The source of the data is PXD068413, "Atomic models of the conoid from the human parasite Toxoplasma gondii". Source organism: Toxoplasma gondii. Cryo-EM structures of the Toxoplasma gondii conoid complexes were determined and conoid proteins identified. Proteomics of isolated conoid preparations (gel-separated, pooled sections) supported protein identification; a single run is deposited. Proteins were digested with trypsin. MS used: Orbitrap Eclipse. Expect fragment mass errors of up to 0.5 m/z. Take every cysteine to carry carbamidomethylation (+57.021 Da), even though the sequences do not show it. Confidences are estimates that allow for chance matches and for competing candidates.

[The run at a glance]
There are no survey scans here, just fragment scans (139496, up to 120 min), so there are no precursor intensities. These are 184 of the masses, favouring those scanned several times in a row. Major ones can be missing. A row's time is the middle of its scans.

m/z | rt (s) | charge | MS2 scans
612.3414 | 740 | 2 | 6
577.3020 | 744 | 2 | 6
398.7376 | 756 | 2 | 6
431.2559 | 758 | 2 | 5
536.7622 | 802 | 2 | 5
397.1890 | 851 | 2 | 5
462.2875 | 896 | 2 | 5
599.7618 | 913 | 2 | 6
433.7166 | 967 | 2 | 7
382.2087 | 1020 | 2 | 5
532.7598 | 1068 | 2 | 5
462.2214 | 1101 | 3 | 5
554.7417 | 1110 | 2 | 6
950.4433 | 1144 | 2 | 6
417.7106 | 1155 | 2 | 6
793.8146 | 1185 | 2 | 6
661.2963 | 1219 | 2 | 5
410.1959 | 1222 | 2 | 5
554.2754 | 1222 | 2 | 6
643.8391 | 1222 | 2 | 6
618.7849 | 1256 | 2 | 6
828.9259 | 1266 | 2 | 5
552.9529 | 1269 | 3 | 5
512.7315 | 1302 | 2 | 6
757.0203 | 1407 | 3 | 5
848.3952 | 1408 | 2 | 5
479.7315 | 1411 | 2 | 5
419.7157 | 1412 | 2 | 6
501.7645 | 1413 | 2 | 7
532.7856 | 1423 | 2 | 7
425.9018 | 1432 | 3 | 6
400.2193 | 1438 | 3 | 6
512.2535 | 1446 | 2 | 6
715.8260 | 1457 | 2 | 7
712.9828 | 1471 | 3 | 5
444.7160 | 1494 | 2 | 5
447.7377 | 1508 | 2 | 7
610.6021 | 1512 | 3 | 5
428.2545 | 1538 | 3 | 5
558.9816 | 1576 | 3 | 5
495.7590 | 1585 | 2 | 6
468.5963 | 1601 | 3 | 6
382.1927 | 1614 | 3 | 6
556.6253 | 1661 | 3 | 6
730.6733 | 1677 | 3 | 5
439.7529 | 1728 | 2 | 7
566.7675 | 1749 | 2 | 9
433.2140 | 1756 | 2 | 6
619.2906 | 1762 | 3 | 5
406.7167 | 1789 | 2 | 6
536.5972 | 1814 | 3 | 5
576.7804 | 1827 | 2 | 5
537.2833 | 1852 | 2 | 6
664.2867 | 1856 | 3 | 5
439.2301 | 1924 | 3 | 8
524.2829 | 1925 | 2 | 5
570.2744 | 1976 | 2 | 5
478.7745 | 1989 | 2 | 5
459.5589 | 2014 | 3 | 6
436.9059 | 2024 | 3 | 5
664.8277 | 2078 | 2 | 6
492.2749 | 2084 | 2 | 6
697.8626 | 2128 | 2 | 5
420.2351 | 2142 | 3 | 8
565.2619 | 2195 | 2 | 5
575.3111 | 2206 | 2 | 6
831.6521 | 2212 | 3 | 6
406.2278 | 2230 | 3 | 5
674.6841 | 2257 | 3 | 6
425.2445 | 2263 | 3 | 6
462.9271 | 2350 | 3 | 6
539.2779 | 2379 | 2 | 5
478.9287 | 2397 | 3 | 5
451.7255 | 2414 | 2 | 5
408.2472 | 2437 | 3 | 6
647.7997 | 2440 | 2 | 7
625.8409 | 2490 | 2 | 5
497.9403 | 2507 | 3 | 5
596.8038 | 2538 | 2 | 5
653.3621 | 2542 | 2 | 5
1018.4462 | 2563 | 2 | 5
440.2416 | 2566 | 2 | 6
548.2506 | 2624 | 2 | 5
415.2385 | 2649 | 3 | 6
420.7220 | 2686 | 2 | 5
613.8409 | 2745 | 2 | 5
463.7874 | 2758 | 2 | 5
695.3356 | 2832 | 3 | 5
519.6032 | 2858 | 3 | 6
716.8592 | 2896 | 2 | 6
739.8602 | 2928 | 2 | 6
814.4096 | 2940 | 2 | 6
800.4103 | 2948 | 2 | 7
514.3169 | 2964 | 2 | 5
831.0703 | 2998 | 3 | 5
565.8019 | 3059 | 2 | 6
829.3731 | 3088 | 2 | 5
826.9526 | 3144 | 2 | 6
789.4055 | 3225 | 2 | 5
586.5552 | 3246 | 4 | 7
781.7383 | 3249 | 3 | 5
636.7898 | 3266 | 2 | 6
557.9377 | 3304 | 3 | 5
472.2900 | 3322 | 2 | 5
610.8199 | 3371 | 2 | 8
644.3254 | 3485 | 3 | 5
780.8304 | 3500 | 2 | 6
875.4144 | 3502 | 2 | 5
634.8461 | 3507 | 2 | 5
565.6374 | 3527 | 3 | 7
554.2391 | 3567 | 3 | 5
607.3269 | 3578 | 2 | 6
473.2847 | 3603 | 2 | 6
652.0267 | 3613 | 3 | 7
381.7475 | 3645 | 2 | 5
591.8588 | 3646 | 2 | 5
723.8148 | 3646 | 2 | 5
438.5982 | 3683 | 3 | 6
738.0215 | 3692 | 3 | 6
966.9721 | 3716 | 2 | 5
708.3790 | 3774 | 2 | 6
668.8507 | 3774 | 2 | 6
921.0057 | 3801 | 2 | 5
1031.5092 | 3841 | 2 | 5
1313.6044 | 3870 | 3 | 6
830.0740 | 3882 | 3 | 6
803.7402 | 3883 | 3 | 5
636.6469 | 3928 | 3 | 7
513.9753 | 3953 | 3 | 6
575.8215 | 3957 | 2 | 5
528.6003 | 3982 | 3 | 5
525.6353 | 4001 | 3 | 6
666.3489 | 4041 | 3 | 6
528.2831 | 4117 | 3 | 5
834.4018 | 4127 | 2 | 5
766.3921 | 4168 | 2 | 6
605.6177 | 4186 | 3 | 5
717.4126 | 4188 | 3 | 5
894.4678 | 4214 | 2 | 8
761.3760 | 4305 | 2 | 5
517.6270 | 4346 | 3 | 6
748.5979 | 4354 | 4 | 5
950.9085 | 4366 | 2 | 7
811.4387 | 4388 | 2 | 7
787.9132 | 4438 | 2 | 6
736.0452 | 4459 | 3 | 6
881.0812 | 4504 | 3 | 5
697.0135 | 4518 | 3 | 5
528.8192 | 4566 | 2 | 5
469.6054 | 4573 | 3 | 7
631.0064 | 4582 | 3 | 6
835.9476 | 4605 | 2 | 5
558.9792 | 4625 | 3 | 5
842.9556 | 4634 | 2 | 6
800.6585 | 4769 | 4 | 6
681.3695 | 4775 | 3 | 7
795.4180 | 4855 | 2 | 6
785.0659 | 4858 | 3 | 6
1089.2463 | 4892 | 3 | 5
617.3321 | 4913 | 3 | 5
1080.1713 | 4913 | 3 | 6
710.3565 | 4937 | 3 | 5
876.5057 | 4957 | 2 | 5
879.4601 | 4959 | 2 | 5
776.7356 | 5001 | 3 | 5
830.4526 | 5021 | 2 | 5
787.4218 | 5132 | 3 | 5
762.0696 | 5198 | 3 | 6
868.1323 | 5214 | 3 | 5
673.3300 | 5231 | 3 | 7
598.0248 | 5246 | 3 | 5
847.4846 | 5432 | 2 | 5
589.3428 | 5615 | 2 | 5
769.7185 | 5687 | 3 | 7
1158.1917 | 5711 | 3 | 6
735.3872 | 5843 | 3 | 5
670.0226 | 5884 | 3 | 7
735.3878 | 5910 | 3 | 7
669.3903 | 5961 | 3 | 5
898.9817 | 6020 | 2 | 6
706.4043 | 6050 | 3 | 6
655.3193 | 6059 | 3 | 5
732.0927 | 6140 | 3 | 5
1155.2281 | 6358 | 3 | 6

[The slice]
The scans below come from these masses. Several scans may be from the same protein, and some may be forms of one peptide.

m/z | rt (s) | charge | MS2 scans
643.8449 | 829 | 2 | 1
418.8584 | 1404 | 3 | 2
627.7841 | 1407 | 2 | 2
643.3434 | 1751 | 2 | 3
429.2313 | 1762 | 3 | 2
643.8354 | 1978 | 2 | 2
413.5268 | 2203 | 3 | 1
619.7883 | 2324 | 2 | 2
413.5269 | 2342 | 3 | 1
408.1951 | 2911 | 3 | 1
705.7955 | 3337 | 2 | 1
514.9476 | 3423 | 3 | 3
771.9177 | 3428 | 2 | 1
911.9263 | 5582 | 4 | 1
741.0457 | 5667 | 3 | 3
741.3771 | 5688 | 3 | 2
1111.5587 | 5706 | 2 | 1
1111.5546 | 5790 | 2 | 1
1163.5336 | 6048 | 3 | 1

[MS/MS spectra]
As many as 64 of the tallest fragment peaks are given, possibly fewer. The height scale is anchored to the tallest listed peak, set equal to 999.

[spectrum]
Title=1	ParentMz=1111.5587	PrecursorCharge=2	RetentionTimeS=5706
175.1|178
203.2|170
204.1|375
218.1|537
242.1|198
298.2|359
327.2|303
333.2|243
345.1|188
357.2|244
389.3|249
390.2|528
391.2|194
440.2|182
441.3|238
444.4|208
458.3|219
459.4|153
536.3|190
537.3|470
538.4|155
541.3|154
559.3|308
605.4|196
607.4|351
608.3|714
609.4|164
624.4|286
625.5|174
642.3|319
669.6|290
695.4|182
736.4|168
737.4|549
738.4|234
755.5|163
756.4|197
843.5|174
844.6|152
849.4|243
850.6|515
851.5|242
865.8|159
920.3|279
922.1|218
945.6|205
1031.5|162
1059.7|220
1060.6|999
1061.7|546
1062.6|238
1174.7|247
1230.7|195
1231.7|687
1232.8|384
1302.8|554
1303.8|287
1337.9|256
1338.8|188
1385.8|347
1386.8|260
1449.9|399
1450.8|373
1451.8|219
Identified fragments: 218.1 = y2 | 333.2 = y3 | 390.2 = y4 | 537.3 = y5 | 608.3 = y6 | 737.4 = y7 | 850.6 = y8 | 1060.6 = y10 | 1174.7 = y11 | 1231.7 = y12 | 1302.8 = y13 | 1449.9 = y14 | 203.2 = b2 | 444.4 = b4 | 559.3 = b5 | 298.2 = b3-H2O | 541.3 = b5-H2O | 642.3 = b6-H2O | 755.5 = b7-H2O | 756.4 = b7-NH3 | 1031.5 = b10-NH3 | 175.1 = a2 | 391.2 = y4 M+1 | 538.4 = y5 M+1 | 609.4 = y6 M+1 | 738.4 = y7 M+1 | 851.5 = y8 M+1 | 1061.7 = y10 M+1 | 1232.8 = y12 M+1 | 1303.8 = y13 M+1 | 1450.8 = y14 M+1
ID: TTIQDTIM(ox)AGNPILEAFGN(deam)AK, 99%
Protein: Myosin-B/C (O00936)

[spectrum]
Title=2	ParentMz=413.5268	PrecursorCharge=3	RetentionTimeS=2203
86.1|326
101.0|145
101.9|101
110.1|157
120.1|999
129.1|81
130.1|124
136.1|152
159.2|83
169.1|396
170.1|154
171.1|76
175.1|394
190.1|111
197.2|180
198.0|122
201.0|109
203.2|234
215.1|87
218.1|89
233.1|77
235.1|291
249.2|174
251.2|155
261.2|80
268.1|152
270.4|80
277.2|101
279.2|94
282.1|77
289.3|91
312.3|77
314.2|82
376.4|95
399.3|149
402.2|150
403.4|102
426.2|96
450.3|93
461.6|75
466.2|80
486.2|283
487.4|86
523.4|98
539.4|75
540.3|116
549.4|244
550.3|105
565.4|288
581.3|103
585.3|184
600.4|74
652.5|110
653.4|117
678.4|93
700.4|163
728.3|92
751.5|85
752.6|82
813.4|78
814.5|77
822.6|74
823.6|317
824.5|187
Identified fragments: 175.1 = y1 | 312.3 = y2 | 399.3 = y3 | 486.2 = y4 | 585.3 = y5 | 700.4 = y6 | 813.4 = y7 | 279.2 = b2 | 426.2 = b3 | 539.4 = b4 | 251.2 = a2 | 86.1 = imm L/I | 110.1 = imm H | 120.1 = imm F | 487.4 = y4 M+1
ID: FMM(ox)LDVSSHR, 95%; or FM(ox)MLDVSSHR, 5%
Protein: Myosin-B/C (O00936)

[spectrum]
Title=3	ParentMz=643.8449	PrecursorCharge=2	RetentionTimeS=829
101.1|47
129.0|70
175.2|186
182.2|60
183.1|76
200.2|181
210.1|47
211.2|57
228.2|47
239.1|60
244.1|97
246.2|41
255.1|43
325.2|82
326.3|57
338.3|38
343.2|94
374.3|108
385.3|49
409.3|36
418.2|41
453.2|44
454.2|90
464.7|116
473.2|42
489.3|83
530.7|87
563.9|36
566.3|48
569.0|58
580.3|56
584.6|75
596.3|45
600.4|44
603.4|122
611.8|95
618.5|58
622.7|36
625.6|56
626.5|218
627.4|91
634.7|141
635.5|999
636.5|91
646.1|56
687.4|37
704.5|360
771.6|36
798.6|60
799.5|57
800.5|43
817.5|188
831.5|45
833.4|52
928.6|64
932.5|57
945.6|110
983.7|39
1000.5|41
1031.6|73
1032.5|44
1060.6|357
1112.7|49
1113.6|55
Identified fragments: 175.2 = y1 | 418.2 = y3 | 489.3 = y4 | 618.5 = y5 | 833.4 = y7 | 932.5 = y8 | 1031.6 = y9 | 454.2 = b4 | 798.6 = b7 | 983.7 = b9 | 1112.7 = b10 | 600.4 = y5-H2O | 239.1 = b2-NH3 | 338.3 = b3-NH3 | 228.2 = a2 | 634.7 = prec-H2O^2+ | 1032.5 = y9 M+1
ID: VRVVSQEANER, 98%
Protein: Myosin-B/C (O00936)

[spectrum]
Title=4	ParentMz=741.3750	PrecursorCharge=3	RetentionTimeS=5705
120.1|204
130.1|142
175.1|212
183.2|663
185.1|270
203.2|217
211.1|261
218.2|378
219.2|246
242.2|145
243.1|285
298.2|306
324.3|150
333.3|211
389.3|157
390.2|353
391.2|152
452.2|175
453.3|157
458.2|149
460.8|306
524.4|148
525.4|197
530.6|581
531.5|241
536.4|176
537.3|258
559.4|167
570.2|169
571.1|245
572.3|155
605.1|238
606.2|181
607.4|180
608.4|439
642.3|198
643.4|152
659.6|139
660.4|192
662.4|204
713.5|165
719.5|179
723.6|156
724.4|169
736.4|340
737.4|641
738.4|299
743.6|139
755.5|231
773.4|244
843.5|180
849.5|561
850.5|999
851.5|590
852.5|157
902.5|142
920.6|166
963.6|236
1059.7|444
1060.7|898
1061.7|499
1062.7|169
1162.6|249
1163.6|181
The same neutral mass as scan 1, at another charge and at about the same time. The peaks in common include scan 1's y2, y3, y4, y5, y6, y7, y8 and y10.
Identified fragments: 218.2 = y2 | 333.3 = y3 | 390.2 = y4 | 537.3 = y5 | 608.4 = y6 | 737.4 = y7 | 850.5 = y8 | 963.6 = y9 | 1060.7 = y10 | 530.6 = y10^2+ | 203.2 = b2 | 559.4 = b5 | 660.4 = b6 | 773.4 = b7 | 920.6 = b8 | 460.8 = b8^2+ | 1162.6 = b11 | 743.6 = b14^2+ | 843.5 = b16^2+ | 130.1 = y1-NH3 | 185.1 = b2-H2O | 298.2 = b3-H2O | 642.3 = b6-H2O | 755.5 = b7-H2O | 902.5 = b8-H2O | 175.1 = a2 | 120.1 = imm F | 738.4 = y7 M+1 | 851.5 = y8 M+1 | 1061.7 = y10 M+1 | 1163.6 = b11 M+1
ID: TTIQDTIM(ox)AGNPILEAFGN(deam)AK, 98%
Protein: Myosin-B/C (O00936)

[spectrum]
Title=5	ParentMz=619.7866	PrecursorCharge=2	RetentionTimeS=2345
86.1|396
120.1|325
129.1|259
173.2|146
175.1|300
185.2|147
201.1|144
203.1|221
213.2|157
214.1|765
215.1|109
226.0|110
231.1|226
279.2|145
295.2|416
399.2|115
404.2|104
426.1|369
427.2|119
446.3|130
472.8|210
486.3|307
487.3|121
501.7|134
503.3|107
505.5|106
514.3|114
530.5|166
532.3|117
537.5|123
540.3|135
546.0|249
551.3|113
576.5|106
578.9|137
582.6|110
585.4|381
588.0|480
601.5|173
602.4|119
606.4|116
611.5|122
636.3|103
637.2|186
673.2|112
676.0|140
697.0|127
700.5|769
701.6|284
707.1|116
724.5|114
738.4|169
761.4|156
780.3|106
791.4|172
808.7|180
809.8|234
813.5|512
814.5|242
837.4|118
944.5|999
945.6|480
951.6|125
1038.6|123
The same neutral mass as scan 2, at another charge, but 2 min later. A modification may sit on another residue here, which would move the fragments between the two sites. Shared peaks include that scan's b3, y1, y3, y4, y5, y6 and y7.
Identified fragments: 175.1 = y1 | 399.2 = y3 | 486.3 = y4 | 585.4 = y5 | 700.5 = y6 | 813.5 = y7 | 944.5 = y8 | 295.2 = b2 | 426.1 = b3 | 636.3 = b5-H2O | 86.1 = imm L/I | 427.2 = b3 M+1 | 487.3 = y4 M+1 | 701.6 = y6 M+1 | 814.5 = y7 M+1 | 945.6 = y8 M+1
ID: FM(ox)MLDVSSHR, 98%
Protein: Myosin-B/C (O00936)

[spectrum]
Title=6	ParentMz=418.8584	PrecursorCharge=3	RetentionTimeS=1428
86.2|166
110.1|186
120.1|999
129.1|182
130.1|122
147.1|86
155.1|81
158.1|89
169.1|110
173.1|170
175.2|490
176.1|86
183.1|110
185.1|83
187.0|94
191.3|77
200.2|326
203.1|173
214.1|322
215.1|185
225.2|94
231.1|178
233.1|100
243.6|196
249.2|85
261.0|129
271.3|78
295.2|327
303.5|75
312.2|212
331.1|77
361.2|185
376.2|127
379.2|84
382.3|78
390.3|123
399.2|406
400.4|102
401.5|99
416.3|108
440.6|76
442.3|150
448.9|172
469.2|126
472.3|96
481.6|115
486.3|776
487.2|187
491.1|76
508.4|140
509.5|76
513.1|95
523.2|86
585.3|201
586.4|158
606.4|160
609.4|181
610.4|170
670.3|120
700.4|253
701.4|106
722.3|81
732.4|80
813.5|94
Relative to scan 5, the neutral mass is about 15.99 Da heavier. Recurring here: scan 5's b2, y1, y3, y4, y5, y6 and y7. Moved by the same mass: that scan's b3 to 442.3.
Identified fragments: 175.2 = y1 | 312.2 = y2 | 399.2 = y3 | 200.2 = y3^2+ | 486.3 = y4 | 585.3 = y5 | 700.4 = y6 | 813.5 = y7 | 295.2 = b2 | 442.3 = b3 | 670.3 = b5 | 158.1 = y1-NH3 | 382.3 = y3-NH3 | 376.2 = b6-H2O^2+ | 86.2 = imm L/I | 110.1 = imm H | 120.1 = imm F | 400.4 = y3 M+1 | 487.2 = y4 M+1 | 701.4 = y6 M+1
ID: FM(ox)M(ox)LDVSSHR, 99%
Protein: Myosin-B/C (O00936)

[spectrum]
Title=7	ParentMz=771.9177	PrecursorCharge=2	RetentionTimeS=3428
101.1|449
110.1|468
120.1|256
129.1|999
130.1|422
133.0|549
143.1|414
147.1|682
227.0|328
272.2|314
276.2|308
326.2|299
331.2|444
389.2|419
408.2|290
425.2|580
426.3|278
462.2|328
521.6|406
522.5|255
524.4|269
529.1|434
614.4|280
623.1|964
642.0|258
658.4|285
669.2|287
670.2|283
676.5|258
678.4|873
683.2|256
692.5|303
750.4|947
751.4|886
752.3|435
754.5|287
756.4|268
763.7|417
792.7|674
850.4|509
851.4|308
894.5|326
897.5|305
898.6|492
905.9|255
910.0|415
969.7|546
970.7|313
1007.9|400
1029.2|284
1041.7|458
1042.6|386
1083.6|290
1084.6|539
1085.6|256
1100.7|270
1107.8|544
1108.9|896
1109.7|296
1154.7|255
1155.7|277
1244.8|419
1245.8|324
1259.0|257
Identified fragments: 147.1 = y1 | 276.2 = y2 | 389.2 = y3 | 850.4 = y7 | 1107.8 = y10 | 1244.8 = y11 | 623.1 = y11^2+ | 894.5 = b9 | 1041.7 = b10 | 521.6 = b10^2+ | 1154.7 = b11 | 129.1 = y1-H2O | 676.5 = b7-NH3 | 143.1 = a2 | 408.2 = a4 | 110.1 = imm H | 120.1 = imm F | 851.4 = y7 M+1 | 1042.6 = b10 M+1 | 1245.8 = y11 M+1
ID: GIQHGSISNFLLEK, 99%
Protein: Myosin-B/C (O00936)

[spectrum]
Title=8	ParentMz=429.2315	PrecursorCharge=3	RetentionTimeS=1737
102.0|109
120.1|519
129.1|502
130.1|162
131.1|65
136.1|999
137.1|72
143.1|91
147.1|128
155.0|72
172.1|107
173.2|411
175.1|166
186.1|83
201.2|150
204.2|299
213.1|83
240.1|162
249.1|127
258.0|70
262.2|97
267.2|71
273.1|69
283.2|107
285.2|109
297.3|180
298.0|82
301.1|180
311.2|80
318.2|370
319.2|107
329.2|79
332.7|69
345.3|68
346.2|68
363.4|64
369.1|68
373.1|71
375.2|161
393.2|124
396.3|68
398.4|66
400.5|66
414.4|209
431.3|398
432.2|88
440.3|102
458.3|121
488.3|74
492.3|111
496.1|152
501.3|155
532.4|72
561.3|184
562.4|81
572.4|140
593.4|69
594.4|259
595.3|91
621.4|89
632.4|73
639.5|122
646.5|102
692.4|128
Identified fragments: 147.1 = y1 | 204.2 = y2 | 318.2 = y3 | 431.3 = y4 | 594.4 = y5 | 298.0 = y5^2+ | 201.2 = b2 | 329.2 = b3 | 458.3 = b4 | 621.4 = b5 | 692.4 = b6 | 129.1 = y1-H2O | 561.3 = b10-H2O^2+ | 173.2 = a2 | 136.1 = imm Y | 432.2 = y4 M+1 | 595.3 = y5 M+1
ID: SLKEYAYLNGK, 99%
Protein: Myosin-B/C (O00936)

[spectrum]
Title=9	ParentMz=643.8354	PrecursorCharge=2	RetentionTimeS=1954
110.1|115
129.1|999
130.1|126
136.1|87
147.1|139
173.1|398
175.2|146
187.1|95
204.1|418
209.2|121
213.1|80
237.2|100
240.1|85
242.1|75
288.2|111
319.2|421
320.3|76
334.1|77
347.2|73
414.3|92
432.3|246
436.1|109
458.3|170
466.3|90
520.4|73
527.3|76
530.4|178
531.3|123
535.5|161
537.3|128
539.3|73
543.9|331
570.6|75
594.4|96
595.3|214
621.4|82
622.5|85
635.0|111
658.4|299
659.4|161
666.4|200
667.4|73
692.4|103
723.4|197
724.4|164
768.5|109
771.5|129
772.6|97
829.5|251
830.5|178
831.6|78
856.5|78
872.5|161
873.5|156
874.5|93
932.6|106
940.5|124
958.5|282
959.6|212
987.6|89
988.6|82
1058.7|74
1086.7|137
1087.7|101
Relative to scan 8, this peptide measures about 0.98 Da heavier. Shared peaks include that scan's b4, b5, b6, y1 and y2.
Identified fragments: 147.1 = y1 | 204.1 = y2 | 319.2 = y3 | 432.3 = y4 | 595.3 = y5 | 666.4 = y6 | 829.5 = y7 | 958.5 = y8 | 1086.7 = y9 | 543.9 = y9^2+ | 458.3 = b4 | 621.4 = b5 | 692.4 = b6 | 129.1 = y1-H2O | 414.3 = y4-H2O | 173.1 = a2 | 940.5 = a8 or y8-H2O | 635.0 = prec-H2O^2+ | 136.1 = imm Y | 667.4 = y6 M+1 | 959.6 = y8 M+1 | 1087.7 = y9 M+1
ID: SLKEYAYLN(deam)GK, 99%
Protein: Myosin-B/C (O00936)

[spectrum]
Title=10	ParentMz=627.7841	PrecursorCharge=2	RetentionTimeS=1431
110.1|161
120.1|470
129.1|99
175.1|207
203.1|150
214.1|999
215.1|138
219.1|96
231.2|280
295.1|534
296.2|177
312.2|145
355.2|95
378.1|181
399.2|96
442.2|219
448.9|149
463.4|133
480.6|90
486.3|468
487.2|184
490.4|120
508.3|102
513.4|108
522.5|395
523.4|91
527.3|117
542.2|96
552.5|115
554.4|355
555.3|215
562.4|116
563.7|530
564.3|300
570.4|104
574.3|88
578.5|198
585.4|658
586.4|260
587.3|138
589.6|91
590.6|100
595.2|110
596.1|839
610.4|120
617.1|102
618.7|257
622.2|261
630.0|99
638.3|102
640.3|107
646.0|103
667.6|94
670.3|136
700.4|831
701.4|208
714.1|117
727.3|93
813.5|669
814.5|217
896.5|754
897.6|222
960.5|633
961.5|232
Same neutral mass as scan 6, at another charge and at about the same time. The peaks in common include that scan's b5, y1, y2, y3, y4, y5, y6 and y7.
Identified fragments: 175.1 = y1 | 312.2 = y2 | 399.2 = y3 | 486.3 = y4 | 585.4 = y5 | 700.4 = y6 | 813.5 = y7 | 960.5 = y8 | 554.4 = y9^2+ | 295.1 = b2 | 442.2 = b3 | 670.3 = b5 | 527.3 = a4 | 110.1 = imm H | 487.2 = y4 M+1 | 586.4 = y5 M+1 | 701.4 = y6 M+1 | 814.5 = y7 M+1 | 961.5 = y8 M+1
ID: FM(ox)M(ox)LDVSSHR, 99%
Protein: Myosin-B/C (O00936)

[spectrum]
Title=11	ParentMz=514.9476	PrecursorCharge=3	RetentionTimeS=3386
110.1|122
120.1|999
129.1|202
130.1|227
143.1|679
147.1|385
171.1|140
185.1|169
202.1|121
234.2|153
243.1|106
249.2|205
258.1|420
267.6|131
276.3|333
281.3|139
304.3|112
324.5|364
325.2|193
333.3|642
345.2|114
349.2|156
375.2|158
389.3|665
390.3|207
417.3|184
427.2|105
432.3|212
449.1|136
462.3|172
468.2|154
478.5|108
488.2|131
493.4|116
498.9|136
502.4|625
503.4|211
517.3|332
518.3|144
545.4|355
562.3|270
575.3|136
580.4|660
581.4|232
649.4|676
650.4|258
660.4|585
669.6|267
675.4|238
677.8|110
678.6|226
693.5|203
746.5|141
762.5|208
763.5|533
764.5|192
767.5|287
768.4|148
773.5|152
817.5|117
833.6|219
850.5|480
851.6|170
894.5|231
Same neutral mass as scan 7, in a different charge state. Shared peaks include scan 7's b9, y1, y2, y3 and y7.
Identified fragments: 147.1 = y1 | 276.3 = y2 | 389.3 = y3 | 502.4 = y4 | 649.4 = y5 | 325.2 = y5^2+ | 763.5 = y6 | 850.5 = y7 | 493.4 = b5 | 580.4 = b6 | 693.5 = b7 | 894.5 = b9 | 130.1 = y1-NH3 | 746.5 = y6-NH3 | 562.3 = b6-H2O | 675.4 = b7-H2O | 143.1 = a2 | 110.1 = imm H | 120.1 = imm F | 390.3 = y3 M+1 | 503.4 = y4 M+1 | 581.4 = b6 M+1 | 650.4 = y5 M+1 | 764.5 = y6 M+1 | 851.6 = y7 M+1
ID: GIQHGSISNFLLEK, 99%
Protein: Myosin-B/C (O00936)

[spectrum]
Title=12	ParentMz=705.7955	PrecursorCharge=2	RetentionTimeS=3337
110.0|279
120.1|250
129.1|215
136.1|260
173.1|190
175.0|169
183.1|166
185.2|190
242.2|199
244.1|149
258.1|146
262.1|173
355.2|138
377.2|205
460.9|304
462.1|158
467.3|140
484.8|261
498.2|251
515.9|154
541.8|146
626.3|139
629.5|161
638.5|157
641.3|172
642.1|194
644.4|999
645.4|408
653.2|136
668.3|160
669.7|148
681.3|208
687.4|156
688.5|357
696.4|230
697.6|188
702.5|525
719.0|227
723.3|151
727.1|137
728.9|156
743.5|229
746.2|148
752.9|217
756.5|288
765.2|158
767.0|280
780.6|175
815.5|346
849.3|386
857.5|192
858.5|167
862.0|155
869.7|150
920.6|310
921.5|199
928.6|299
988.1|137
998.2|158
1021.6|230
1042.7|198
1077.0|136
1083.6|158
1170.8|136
Identified fragments: 262.1 = y2 | 377.2 = y3 | 644.4 = y6 | 743.5 = y7 | 1021.6 = y9 | 173.1 = b2 | 668.3 = b6 | 129.1 = y1-H2O | 244.1 = y2-H2O | 136.1 = imm Y | 645.4 = y6 M+1
ID: N(deam)GGCYDVPGIDDK, 98%
Protein: Myosin-B/C (O00936)

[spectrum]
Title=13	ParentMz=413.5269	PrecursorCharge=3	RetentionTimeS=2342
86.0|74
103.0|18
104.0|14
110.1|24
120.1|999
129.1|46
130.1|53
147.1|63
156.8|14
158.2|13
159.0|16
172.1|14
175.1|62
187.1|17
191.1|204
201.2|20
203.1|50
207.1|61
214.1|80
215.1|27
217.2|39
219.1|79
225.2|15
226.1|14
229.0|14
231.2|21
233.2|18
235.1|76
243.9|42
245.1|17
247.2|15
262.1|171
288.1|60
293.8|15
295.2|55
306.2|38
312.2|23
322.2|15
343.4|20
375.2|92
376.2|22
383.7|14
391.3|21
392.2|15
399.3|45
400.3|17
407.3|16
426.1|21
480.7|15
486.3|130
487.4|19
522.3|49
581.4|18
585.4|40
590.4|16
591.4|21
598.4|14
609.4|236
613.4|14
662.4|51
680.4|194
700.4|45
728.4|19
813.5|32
The same neutral mass as scan 5, at another charge and at about the same time. A modification may sit on another residue here, which would move the fragments between the two sites. Shared peaks include that scan's b3, y1, y3, y4, y5, y6 and y7.
Identified fragments: 175.1 = y1 | 312.2 = y2 | 399.3 = y3 | 486.3 = y4 | 585.4 = y5 | 700.4 = y6 | 813.5 = y7 | 426.1 = b3 | 295.2 = y2-NH3 | 191.1 = y3-H2O^2+ | 262.1 = b2-NH3 | 110.1 = imm H | 120.1 = imm F | 400.3 = y3 M+1 | 487.4 = y4 M+1
ID: FMM(ox)LDVSSHR, 85%; or FM(ox)MLDVSSHR, 15%
Protein: Myosin-B/C (O00936)

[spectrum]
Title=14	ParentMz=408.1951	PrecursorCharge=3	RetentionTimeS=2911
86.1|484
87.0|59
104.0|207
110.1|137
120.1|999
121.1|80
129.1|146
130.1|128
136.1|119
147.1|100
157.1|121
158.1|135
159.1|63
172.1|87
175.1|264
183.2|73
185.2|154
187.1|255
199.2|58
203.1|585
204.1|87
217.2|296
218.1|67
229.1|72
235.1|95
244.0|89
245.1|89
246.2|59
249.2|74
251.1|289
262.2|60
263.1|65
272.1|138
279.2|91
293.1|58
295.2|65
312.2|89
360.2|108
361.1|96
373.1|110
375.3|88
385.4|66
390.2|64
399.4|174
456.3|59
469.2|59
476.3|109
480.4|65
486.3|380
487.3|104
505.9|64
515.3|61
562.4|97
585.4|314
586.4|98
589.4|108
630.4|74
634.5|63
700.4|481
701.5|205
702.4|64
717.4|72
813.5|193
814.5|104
Compared with scan 2, the neutral mass is about 16.00 Da lighter. Shared peaks include that scan's b2, y1, y2, y3, y4, y5, y6 and y7.
Identified fragments: 175.1 = y1 | 312.2 = y2 | 399.4 = y3 | 486.3 = y4 | 585.4 = y5 | 293.1 = y5^2+ | 700.4 = y6 | 813.5 = y7 | 272.1 = y7^3+ | 279.2 = b2 | 456.3 = b8^2+ | 158.1 = y1-NH3 | 295.2 = y2-NH3 | 469.2 = y4-NH3 | 251.1 = a2 | 86.1 = imm L/I | 104.0 = imm M | 110.1 = imm H | 120.1 = imm F | 487.3 = y4 M+1 | 586.4 = y5 M+1 | 701.5 = y6 M+1 | 814.5 = y7 M+1
ID: FMMLDVSSHR, 99%
Protein: Myosin-B/C (O00936)

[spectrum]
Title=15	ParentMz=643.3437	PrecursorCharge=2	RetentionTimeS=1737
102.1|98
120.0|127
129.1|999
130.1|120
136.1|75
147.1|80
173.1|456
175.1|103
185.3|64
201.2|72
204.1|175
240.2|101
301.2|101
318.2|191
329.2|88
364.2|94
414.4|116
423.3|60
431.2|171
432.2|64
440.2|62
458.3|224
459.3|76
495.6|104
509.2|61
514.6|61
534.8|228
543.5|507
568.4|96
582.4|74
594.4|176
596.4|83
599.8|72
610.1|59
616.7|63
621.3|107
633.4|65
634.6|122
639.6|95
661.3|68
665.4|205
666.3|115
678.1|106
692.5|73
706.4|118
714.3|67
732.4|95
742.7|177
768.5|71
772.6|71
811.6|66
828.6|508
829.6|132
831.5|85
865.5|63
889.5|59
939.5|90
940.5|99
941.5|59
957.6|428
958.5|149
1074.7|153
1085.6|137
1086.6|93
Same neutral mass as scan 8, at another charge and at about the same time. Recurring here: scan 8's b4, b5, b6, y1, y2, y3, y4 and y5.
Identified fragments: 147.1 = y1 | 204.1 = y2 | 318.2 = y3 | 431.2 = y4 | 594.4 = y5 | 665.4 = y6 | 828.6 = y7 | 957.6 = y8 | 1085.6 = y9 | 543.5 = y9^2+ | 599.8 = y10^2+ | 201.2 = b2 | 329.2 = b3 | 458.3 = b4 | 621.3 = b5 | 692.5 = b6 | 129.1 = y1-H2O | 939.5 = y8-H2O | 440.2 = b4-H2O | 173.1 = a2 | 301.2 = a3 or y3-NH3 | 940.5 = y8-NH3 or a8 | 634.6 = prec-H2O^2+ | 136.1 = imm Y | 432.2 = y4 M+1 | 459.3 = b4 M+1 | 666.3 = y6 M+1 | 829.6 = y7 M+1 | 958.5 = y8 M+1 | 1086.6 = y9 M+1
ID: SLKEYAYLNGK, 99%
Protein: Myosin-B/C (O00936)

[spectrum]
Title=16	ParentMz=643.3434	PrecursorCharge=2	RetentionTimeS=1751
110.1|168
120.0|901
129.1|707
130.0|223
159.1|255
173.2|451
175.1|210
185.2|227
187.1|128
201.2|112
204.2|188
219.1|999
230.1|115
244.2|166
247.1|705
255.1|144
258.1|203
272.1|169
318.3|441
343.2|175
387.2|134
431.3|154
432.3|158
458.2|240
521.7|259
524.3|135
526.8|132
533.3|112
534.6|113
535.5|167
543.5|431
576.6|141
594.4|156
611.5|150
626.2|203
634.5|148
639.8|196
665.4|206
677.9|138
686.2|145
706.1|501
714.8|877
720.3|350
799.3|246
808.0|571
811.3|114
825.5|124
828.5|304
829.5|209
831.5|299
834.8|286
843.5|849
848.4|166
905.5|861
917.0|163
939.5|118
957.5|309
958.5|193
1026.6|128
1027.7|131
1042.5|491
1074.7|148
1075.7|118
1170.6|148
Same neutral mass as scan 8, in a different charge state and at about the same time. Shared peaks include scan 8's b2, b4, y2, y3, y4 and y5.
Identified fragments: 204.2 = y2 | 318.3 = y3 | 431.3 = y4 | 594.4 = y5 | 665.4 = y6 | 828.5 = y7 | 957.5 = y8 | 543.5 = y9^2+ | 201.2 = b2 | 458.2 = b4 | 129.1 = y1-H2O | 939.5 = y8-H2O | 173.2 = a2 | 634.5 = prec-H2O^2+ | 829.5 = y7 M+1 | 958.5 = y8 M+1
ID: SLKEYAYLNGK, 99%
Protein: Myosin-B/C (O00936)

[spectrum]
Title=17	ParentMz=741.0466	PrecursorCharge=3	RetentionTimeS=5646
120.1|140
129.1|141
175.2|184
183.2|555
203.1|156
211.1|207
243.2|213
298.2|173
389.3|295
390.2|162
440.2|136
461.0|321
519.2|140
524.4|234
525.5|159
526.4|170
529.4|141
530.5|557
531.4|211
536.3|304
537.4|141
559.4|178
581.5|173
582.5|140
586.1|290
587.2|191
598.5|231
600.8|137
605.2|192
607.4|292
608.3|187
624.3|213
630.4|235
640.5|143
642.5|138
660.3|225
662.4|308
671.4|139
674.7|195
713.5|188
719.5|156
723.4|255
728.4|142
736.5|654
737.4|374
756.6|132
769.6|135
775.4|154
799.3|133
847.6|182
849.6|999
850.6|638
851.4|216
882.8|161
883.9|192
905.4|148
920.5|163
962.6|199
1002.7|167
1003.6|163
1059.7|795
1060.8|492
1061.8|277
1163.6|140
Against scan 4, the neutral mass is about 0.99 Da lighter. The peaks in common include that scan's b2, b5, b6, b8 and y10^2+.
Identified fragments: 389.3 = y4 | 536.3 = y5 | 607.4 = y6 | 736.5 = y7 | 849.6 = y8 | 962.6 = y9 | 1059.7 = y10 | 530.5 = y10^2+ | 203.1 = b2 | 559.4 = b5 | 660.3 = b6 | 920.5 = b8 | 630.4 = b12^2+ | 1002.7 = b19^2+ | 129.1 = y1-H2O | 298.2 = b3-H2O | 175.2 = a2 | 642.5 = b6-H2O or y13-H2O^2+ | 120.1 = imm F | 537.4 = y5 M+1 | 737.4 = y7 M+1 | 850.6 = y8 M+1
ID: TTIQDTIM(ox)AGNPILEAFGNAK, 99%
Protein: Myosin-B/C (O00936)

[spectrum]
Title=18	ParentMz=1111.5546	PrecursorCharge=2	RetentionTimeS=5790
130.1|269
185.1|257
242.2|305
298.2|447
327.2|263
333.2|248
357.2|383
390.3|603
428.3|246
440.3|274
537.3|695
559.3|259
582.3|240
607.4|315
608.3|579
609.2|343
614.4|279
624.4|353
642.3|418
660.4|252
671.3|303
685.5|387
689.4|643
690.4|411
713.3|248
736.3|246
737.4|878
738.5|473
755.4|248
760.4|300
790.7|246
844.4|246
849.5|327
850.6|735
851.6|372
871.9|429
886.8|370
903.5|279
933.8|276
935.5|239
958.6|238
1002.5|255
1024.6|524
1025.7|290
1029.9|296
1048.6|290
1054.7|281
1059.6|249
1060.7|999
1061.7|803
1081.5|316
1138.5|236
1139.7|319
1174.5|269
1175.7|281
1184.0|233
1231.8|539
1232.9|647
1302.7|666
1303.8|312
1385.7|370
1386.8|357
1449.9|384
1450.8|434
The same precursor as scan 1. Recurring here: scan 1's y5, y6, y7, y8, y10, y12, y13 and y14.
Identified fragments: 333.2 = y3 | 390.3 = y4 | 537.3 = y5 | 608.3 = y6 | 737.4 = y7 | 850.6 = y8 | 1060.7 = y10 | 1231.8 = y12 | 1302.7 = y13 | 1449.9 = y14 | 559.3 = b5 | 660.4 = b6 | 1048.6 = b10 | 130.1 = y1-NH3 | 185.1 = b2-H2O | 298.2 = b3-H2O | 642.3 = b6-H2O | 755.4 = b7-H2O | 903.5 = b8-NH3 | 738.5 = y7 M+1 | 851.6 = y8 M+1 | 1061.7 = y10 M+1 | 1303.8 = y13 M+1 | 1450.8 = y14 M+1
ID: TTIQDTIM(ox)AGNPILEAFGN(deam)AK, 90%
Protein: Myosin-B/C (O00936)

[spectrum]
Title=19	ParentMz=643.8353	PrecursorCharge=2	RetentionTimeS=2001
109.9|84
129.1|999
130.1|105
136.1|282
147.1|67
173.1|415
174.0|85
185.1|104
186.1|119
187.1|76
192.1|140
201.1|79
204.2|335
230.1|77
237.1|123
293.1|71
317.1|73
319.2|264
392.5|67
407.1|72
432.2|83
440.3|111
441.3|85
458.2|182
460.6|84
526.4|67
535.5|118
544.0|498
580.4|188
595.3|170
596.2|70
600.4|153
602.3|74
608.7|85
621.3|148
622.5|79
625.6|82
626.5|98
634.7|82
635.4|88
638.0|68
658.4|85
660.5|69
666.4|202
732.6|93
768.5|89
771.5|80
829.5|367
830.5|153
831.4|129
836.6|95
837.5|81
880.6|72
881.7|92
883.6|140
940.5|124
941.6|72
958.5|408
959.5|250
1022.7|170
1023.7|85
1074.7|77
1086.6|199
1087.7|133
The same precursor as scan 9. Recurring here: that scan's y3, y4, y5, y6, y7, y8, y9 and y9^2+.
Identified fragments: 147.1 = y1 | 204.2 = y2 | 319.2 = y3 | 432.2 = y4 | 595.3 = y5 | 666.4 = y6 | 829.5 = y7 | 958.5 = y8 | 1086.6 = y9 | 544.0 = y9^2+ | 600.4 = y10^2+ | 201.1 = b2 | 458.2 = b4 | 621.3 = b5 | 129.1 = y1-H2O | 186.1 = y2-H2O | 440.3 = b4-H2O | 173.1 = a2 | 940.5 = y8-H2O or a8 | 136.1 = imm Y | 596.2 = y5 M+1 | 622.5 = b5 M+1 | 830.5 = y7 M+1 | 959.5 = y8 M+1 | 1087.7 = y9 M+1
ID: SLKEYAYLN(deam)GK, 99%
Protein: Myosin-B/C (O00936)

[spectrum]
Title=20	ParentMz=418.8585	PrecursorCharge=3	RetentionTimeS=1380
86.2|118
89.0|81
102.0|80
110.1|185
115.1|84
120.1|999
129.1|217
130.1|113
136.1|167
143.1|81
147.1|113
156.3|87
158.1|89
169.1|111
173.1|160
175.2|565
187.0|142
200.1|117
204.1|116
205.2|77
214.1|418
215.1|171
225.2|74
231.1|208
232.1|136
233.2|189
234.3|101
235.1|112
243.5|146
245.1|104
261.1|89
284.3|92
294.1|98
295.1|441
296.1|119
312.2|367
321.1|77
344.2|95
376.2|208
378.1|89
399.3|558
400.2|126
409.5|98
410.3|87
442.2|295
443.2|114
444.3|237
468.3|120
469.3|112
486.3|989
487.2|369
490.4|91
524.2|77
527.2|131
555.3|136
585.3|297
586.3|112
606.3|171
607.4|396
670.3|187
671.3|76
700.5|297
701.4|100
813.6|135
Same neutral mass as scan 10, at another charge. Shared peaks include that scan's b5, y1, y2, y3, y4, y5, y6 and y7.
Identified fragments: 175.2 = y1 | 312.2 = y2 | 399.3 = y3 | 200.1 = y3^2+ | 486.3 = y4 | 585.3 = y5 | 700.5 = y6 | 813.6 = y7 | 321.1 = y8^3+ | 295.1 = b2 | 442.2 = b3 | 555.3 = b4 | 670.3 = b5 | 158.1 = y1-NH3 | 468.3 = y4-H2O | 527.2 = a4 | 86.2 = imm L/I | 110.1 = imm H | 120.1 = imm F | 400.2 = y3 M+1 | 443.2 = b3 M+1 | 487.2 = y4 M+1 | 586.3 = y5 M+1 | 671.3 = b5 M+1 | 701.4 = y6 M+1
ID: FM(ox)M(ox)LDVSSHR, 99%
Protein: Myosin-B/C (O00936)

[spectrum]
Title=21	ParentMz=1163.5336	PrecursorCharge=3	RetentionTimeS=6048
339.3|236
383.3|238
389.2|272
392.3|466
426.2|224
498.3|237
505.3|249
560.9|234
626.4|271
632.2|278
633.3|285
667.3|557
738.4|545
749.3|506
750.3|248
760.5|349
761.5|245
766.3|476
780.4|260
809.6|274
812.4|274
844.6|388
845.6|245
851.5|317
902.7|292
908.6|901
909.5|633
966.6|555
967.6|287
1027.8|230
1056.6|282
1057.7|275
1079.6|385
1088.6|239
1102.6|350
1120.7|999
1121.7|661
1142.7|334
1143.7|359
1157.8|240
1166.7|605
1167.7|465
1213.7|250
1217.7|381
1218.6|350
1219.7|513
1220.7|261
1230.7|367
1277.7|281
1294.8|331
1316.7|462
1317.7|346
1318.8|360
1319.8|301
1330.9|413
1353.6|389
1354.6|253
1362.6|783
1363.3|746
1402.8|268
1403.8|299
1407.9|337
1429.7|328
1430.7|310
Identified fragments: 392.3 = y4 | 505.3 = y5 | 633.3 = y6 | 780.4 = y7 | 851.5 = y8 | 426.2 = y8^2+ | 966.6 = y9 | 1079.6 = y10 | 1166.7 = y11 | 1294.8 = y12 | 1407.9 = y13 | 1362.6 = y25^2+ | 908.6 = y25^3+ | 389.2 = b4 | 667.3 = b6 | 766.3 = b7 | 1277.7 = y12-NH3 | 1402.8 = y26-H2O^2+ | 749.3 = b7-NH3 | 1157.8 = prec-H2O^3+ | 750.3 = b7-NH3 M+1 | 967.6 = y9 M+1 | 1167.7 = y11 M+1
ID: NGGCYDVPGIDDKADFEEVLQSLDAM(ox)QITGSK, 90%
Protein: Myosin-B/C (O00936)

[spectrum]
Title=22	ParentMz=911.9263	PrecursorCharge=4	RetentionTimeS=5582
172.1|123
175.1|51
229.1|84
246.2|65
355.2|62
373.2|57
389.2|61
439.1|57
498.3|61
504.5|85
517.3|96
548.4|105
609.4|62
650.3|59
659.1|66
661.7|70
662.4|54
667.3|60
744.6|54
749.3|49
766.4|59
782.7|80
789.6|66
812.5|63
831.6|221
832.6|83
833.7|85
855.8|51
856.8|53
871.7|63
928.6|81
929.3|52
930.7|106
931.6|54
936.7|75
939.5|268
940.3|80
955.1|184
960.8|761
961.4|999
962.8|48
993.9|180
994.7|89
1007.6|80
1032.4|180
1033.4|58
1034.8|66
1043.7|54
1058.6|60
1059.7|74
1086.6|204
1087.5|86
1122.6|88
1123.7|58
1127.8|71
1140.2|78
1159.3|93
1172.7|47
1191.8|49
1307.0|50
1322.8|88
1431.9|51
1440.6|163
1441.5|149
Against scan 21, this peptide measures about 156.10 Da heavier. Recurring here: that scan's b4, b6 and b7. Shifted by that mass, divided by the ion's charge: that scan's y4 to 548.4 (y5 here), y7 to 936.7 (y8 here), y8 to 1007.6 (y9 here), y8^2+ to 504.5 (y9^2+ here), y9 to 1122.6 (y10 here).
Identified fragments: 175.1 = y1 | 548.4 = y5 | 936.7 = y8 | 1007.6 = y9 | 504.5 = y9^2+ | 1122.6 = y10 | 1322.8 = y12 | 782.7 = y14^2+ | 961.4 = y17^2+ | 1034.8 = y18^2+ | 1127.8 = y20^2+ | 1191.8 = y21^2+ | 1307.0 = y23^2+ | 871.7 = y23^3+ | 1440.6 = y26^2+ | 993.9 = y27^3+ | 1086.6 = y29^3+ | 172.1 = b2 | 229.1 = b3 | 389.2 = b4 | 667.3 = b6 | 766.4 = b7 | 517.3 = b10^2+ | 373.2 = y3-NH3 | 650.3 = b6-NH3 | 749.3 = b7-NH3 | 1123.7 = y10 M+1
ID: NGGCYDVPGIDDKADFEEVLQSLDAM(ox)QITGSKR, 99%
Protein: Myosin-B/C (O00936)

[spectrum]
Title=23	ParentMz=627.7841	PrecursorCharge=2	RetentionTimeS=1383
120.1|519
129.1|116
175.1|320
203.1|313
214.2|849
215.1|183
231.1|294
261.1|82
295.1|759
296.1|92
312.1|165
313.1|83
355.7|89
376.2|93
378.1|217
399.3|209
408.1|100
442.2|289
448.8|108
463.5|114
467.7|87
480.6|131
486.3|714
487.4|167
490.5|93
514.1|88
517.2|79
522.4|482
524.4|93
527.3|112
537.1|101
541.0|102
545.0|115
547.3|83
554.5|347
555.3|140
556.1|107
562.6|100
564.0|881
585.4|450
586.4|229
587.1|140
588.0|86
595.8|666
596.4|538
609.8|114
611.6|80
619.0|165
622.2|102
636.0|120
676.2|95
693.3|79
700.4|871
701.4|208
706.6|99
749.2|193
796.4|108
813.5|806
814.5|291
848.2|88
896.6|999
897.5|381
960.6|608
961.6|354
The same precursor as scan 10. The peaks in common include scan 10's y2, y3, y4, y5, y6, y7, y8 and y9^2+.
Identified fragments: 175.1 = y1 | 312.1 = y2 | 399.3 = y3 | 486.3 = y4 | 585.4 = y5 | 700.4 = y6 | 813.5 = y7 | 960.6 = y8 | 554.5 = y9^2+ | 295.1 = b2 | 442.2 = b3 | 555.3 = b4 | 796.4 = y7-NH3 | 527.3 = a4 | 619.0 = prec-H2O^2+ | 487.4 = y4 M+1 | 586.4 = y5 M+1 | 701.4 = y6 M+1 | 814.5 = y7 M+1 | 961.6 = y8 M+1
ID: FM(ox)M(ox)LDVSSHR, 99%
Protein: Myosin-B/C (O00936)

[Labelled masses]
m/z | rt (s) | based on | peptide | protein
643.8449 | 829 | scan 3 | VRVVSQEANER | Myosin-B/C (O00936)
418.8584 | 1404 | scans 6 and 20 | FM(ox)M(ox)LDVSSHR | Myosin-B/C (O00936)
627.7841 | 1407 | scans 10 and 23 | FM(ox)M(ox)LDVSSHR | Myosin-B/C (O00936)
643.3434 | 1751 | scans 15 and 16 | SLKEYAYLNGK | Myosin-B/C (O00936)
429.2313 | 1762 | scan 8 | SLKEYAYLNGK | Myosin-B/C (O00936)
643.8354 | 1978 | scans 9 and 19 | SLKEYAYLN(deam)GK | Myosin-B/C (O00936)
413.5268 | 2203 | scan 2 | FMM(ox)LDVSSHR (site uncertain) | Myosin-B/C (O00936)
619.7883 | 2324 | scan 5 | FM(ox)MLDVSSHR | Myosin-B/C (O00936)
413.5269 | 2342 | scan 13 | FMM(ox)LDVSSHR (site uncertain) | Myosin-B/C (O00936)
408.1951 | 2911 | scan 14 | FMMLDVSSHR | Myosin-B/C (O00936)
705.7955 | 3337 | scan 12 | N(deam)GGCYDVPGIDDK | Myosin-B/C (O00936)
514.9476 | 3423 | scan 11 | GIQHGSISNFLLEK | Myosin-B/C (O00936)
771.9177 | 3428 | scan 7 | GIQHGSISNFLLEK | Myosin-B/C (O00936)
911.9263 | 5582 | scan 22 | NGGCYDVPGIDDKADFEEVLQSLDAM(ox)QITGSKR | Myosin-B/C (O00936)
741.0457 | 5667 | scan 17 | TTIQDTIM(ox)AGNPILEAFGNAK | Myosin-B/C (O00936)
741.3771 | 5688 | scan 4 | TTIQDTIM(ox)AGNPILEAFGN(deam)AK | Myosin-B/C (O00936)
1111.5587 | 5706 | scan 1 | TTIQDTIM(ox)AGNPILEAFGN(deam)AK | Myosin-B/C (O00936)
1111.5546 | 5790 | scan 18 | TTIQDTIM(ox)AGNPILEAFGN(deam)AK | Myosin-B/C (O00936)
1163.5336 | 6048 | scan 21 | NGGCYDVPGIDDKADFEEVLQSLDAM(ox)QITGSK | Myosin-B/C (O00936)

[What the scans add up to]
- Scans 1, 2, 3, 4, 5, 6, 7, 8, 9, 10, 11, 12, 13, 14, 15, 16, 17, 18, 19, 20, 21, 22 and 23: 8 peptides of Myosin-B/C (O00936). These scans cover residues 225-245, 258-292 and 316-359 of its 1171 residues.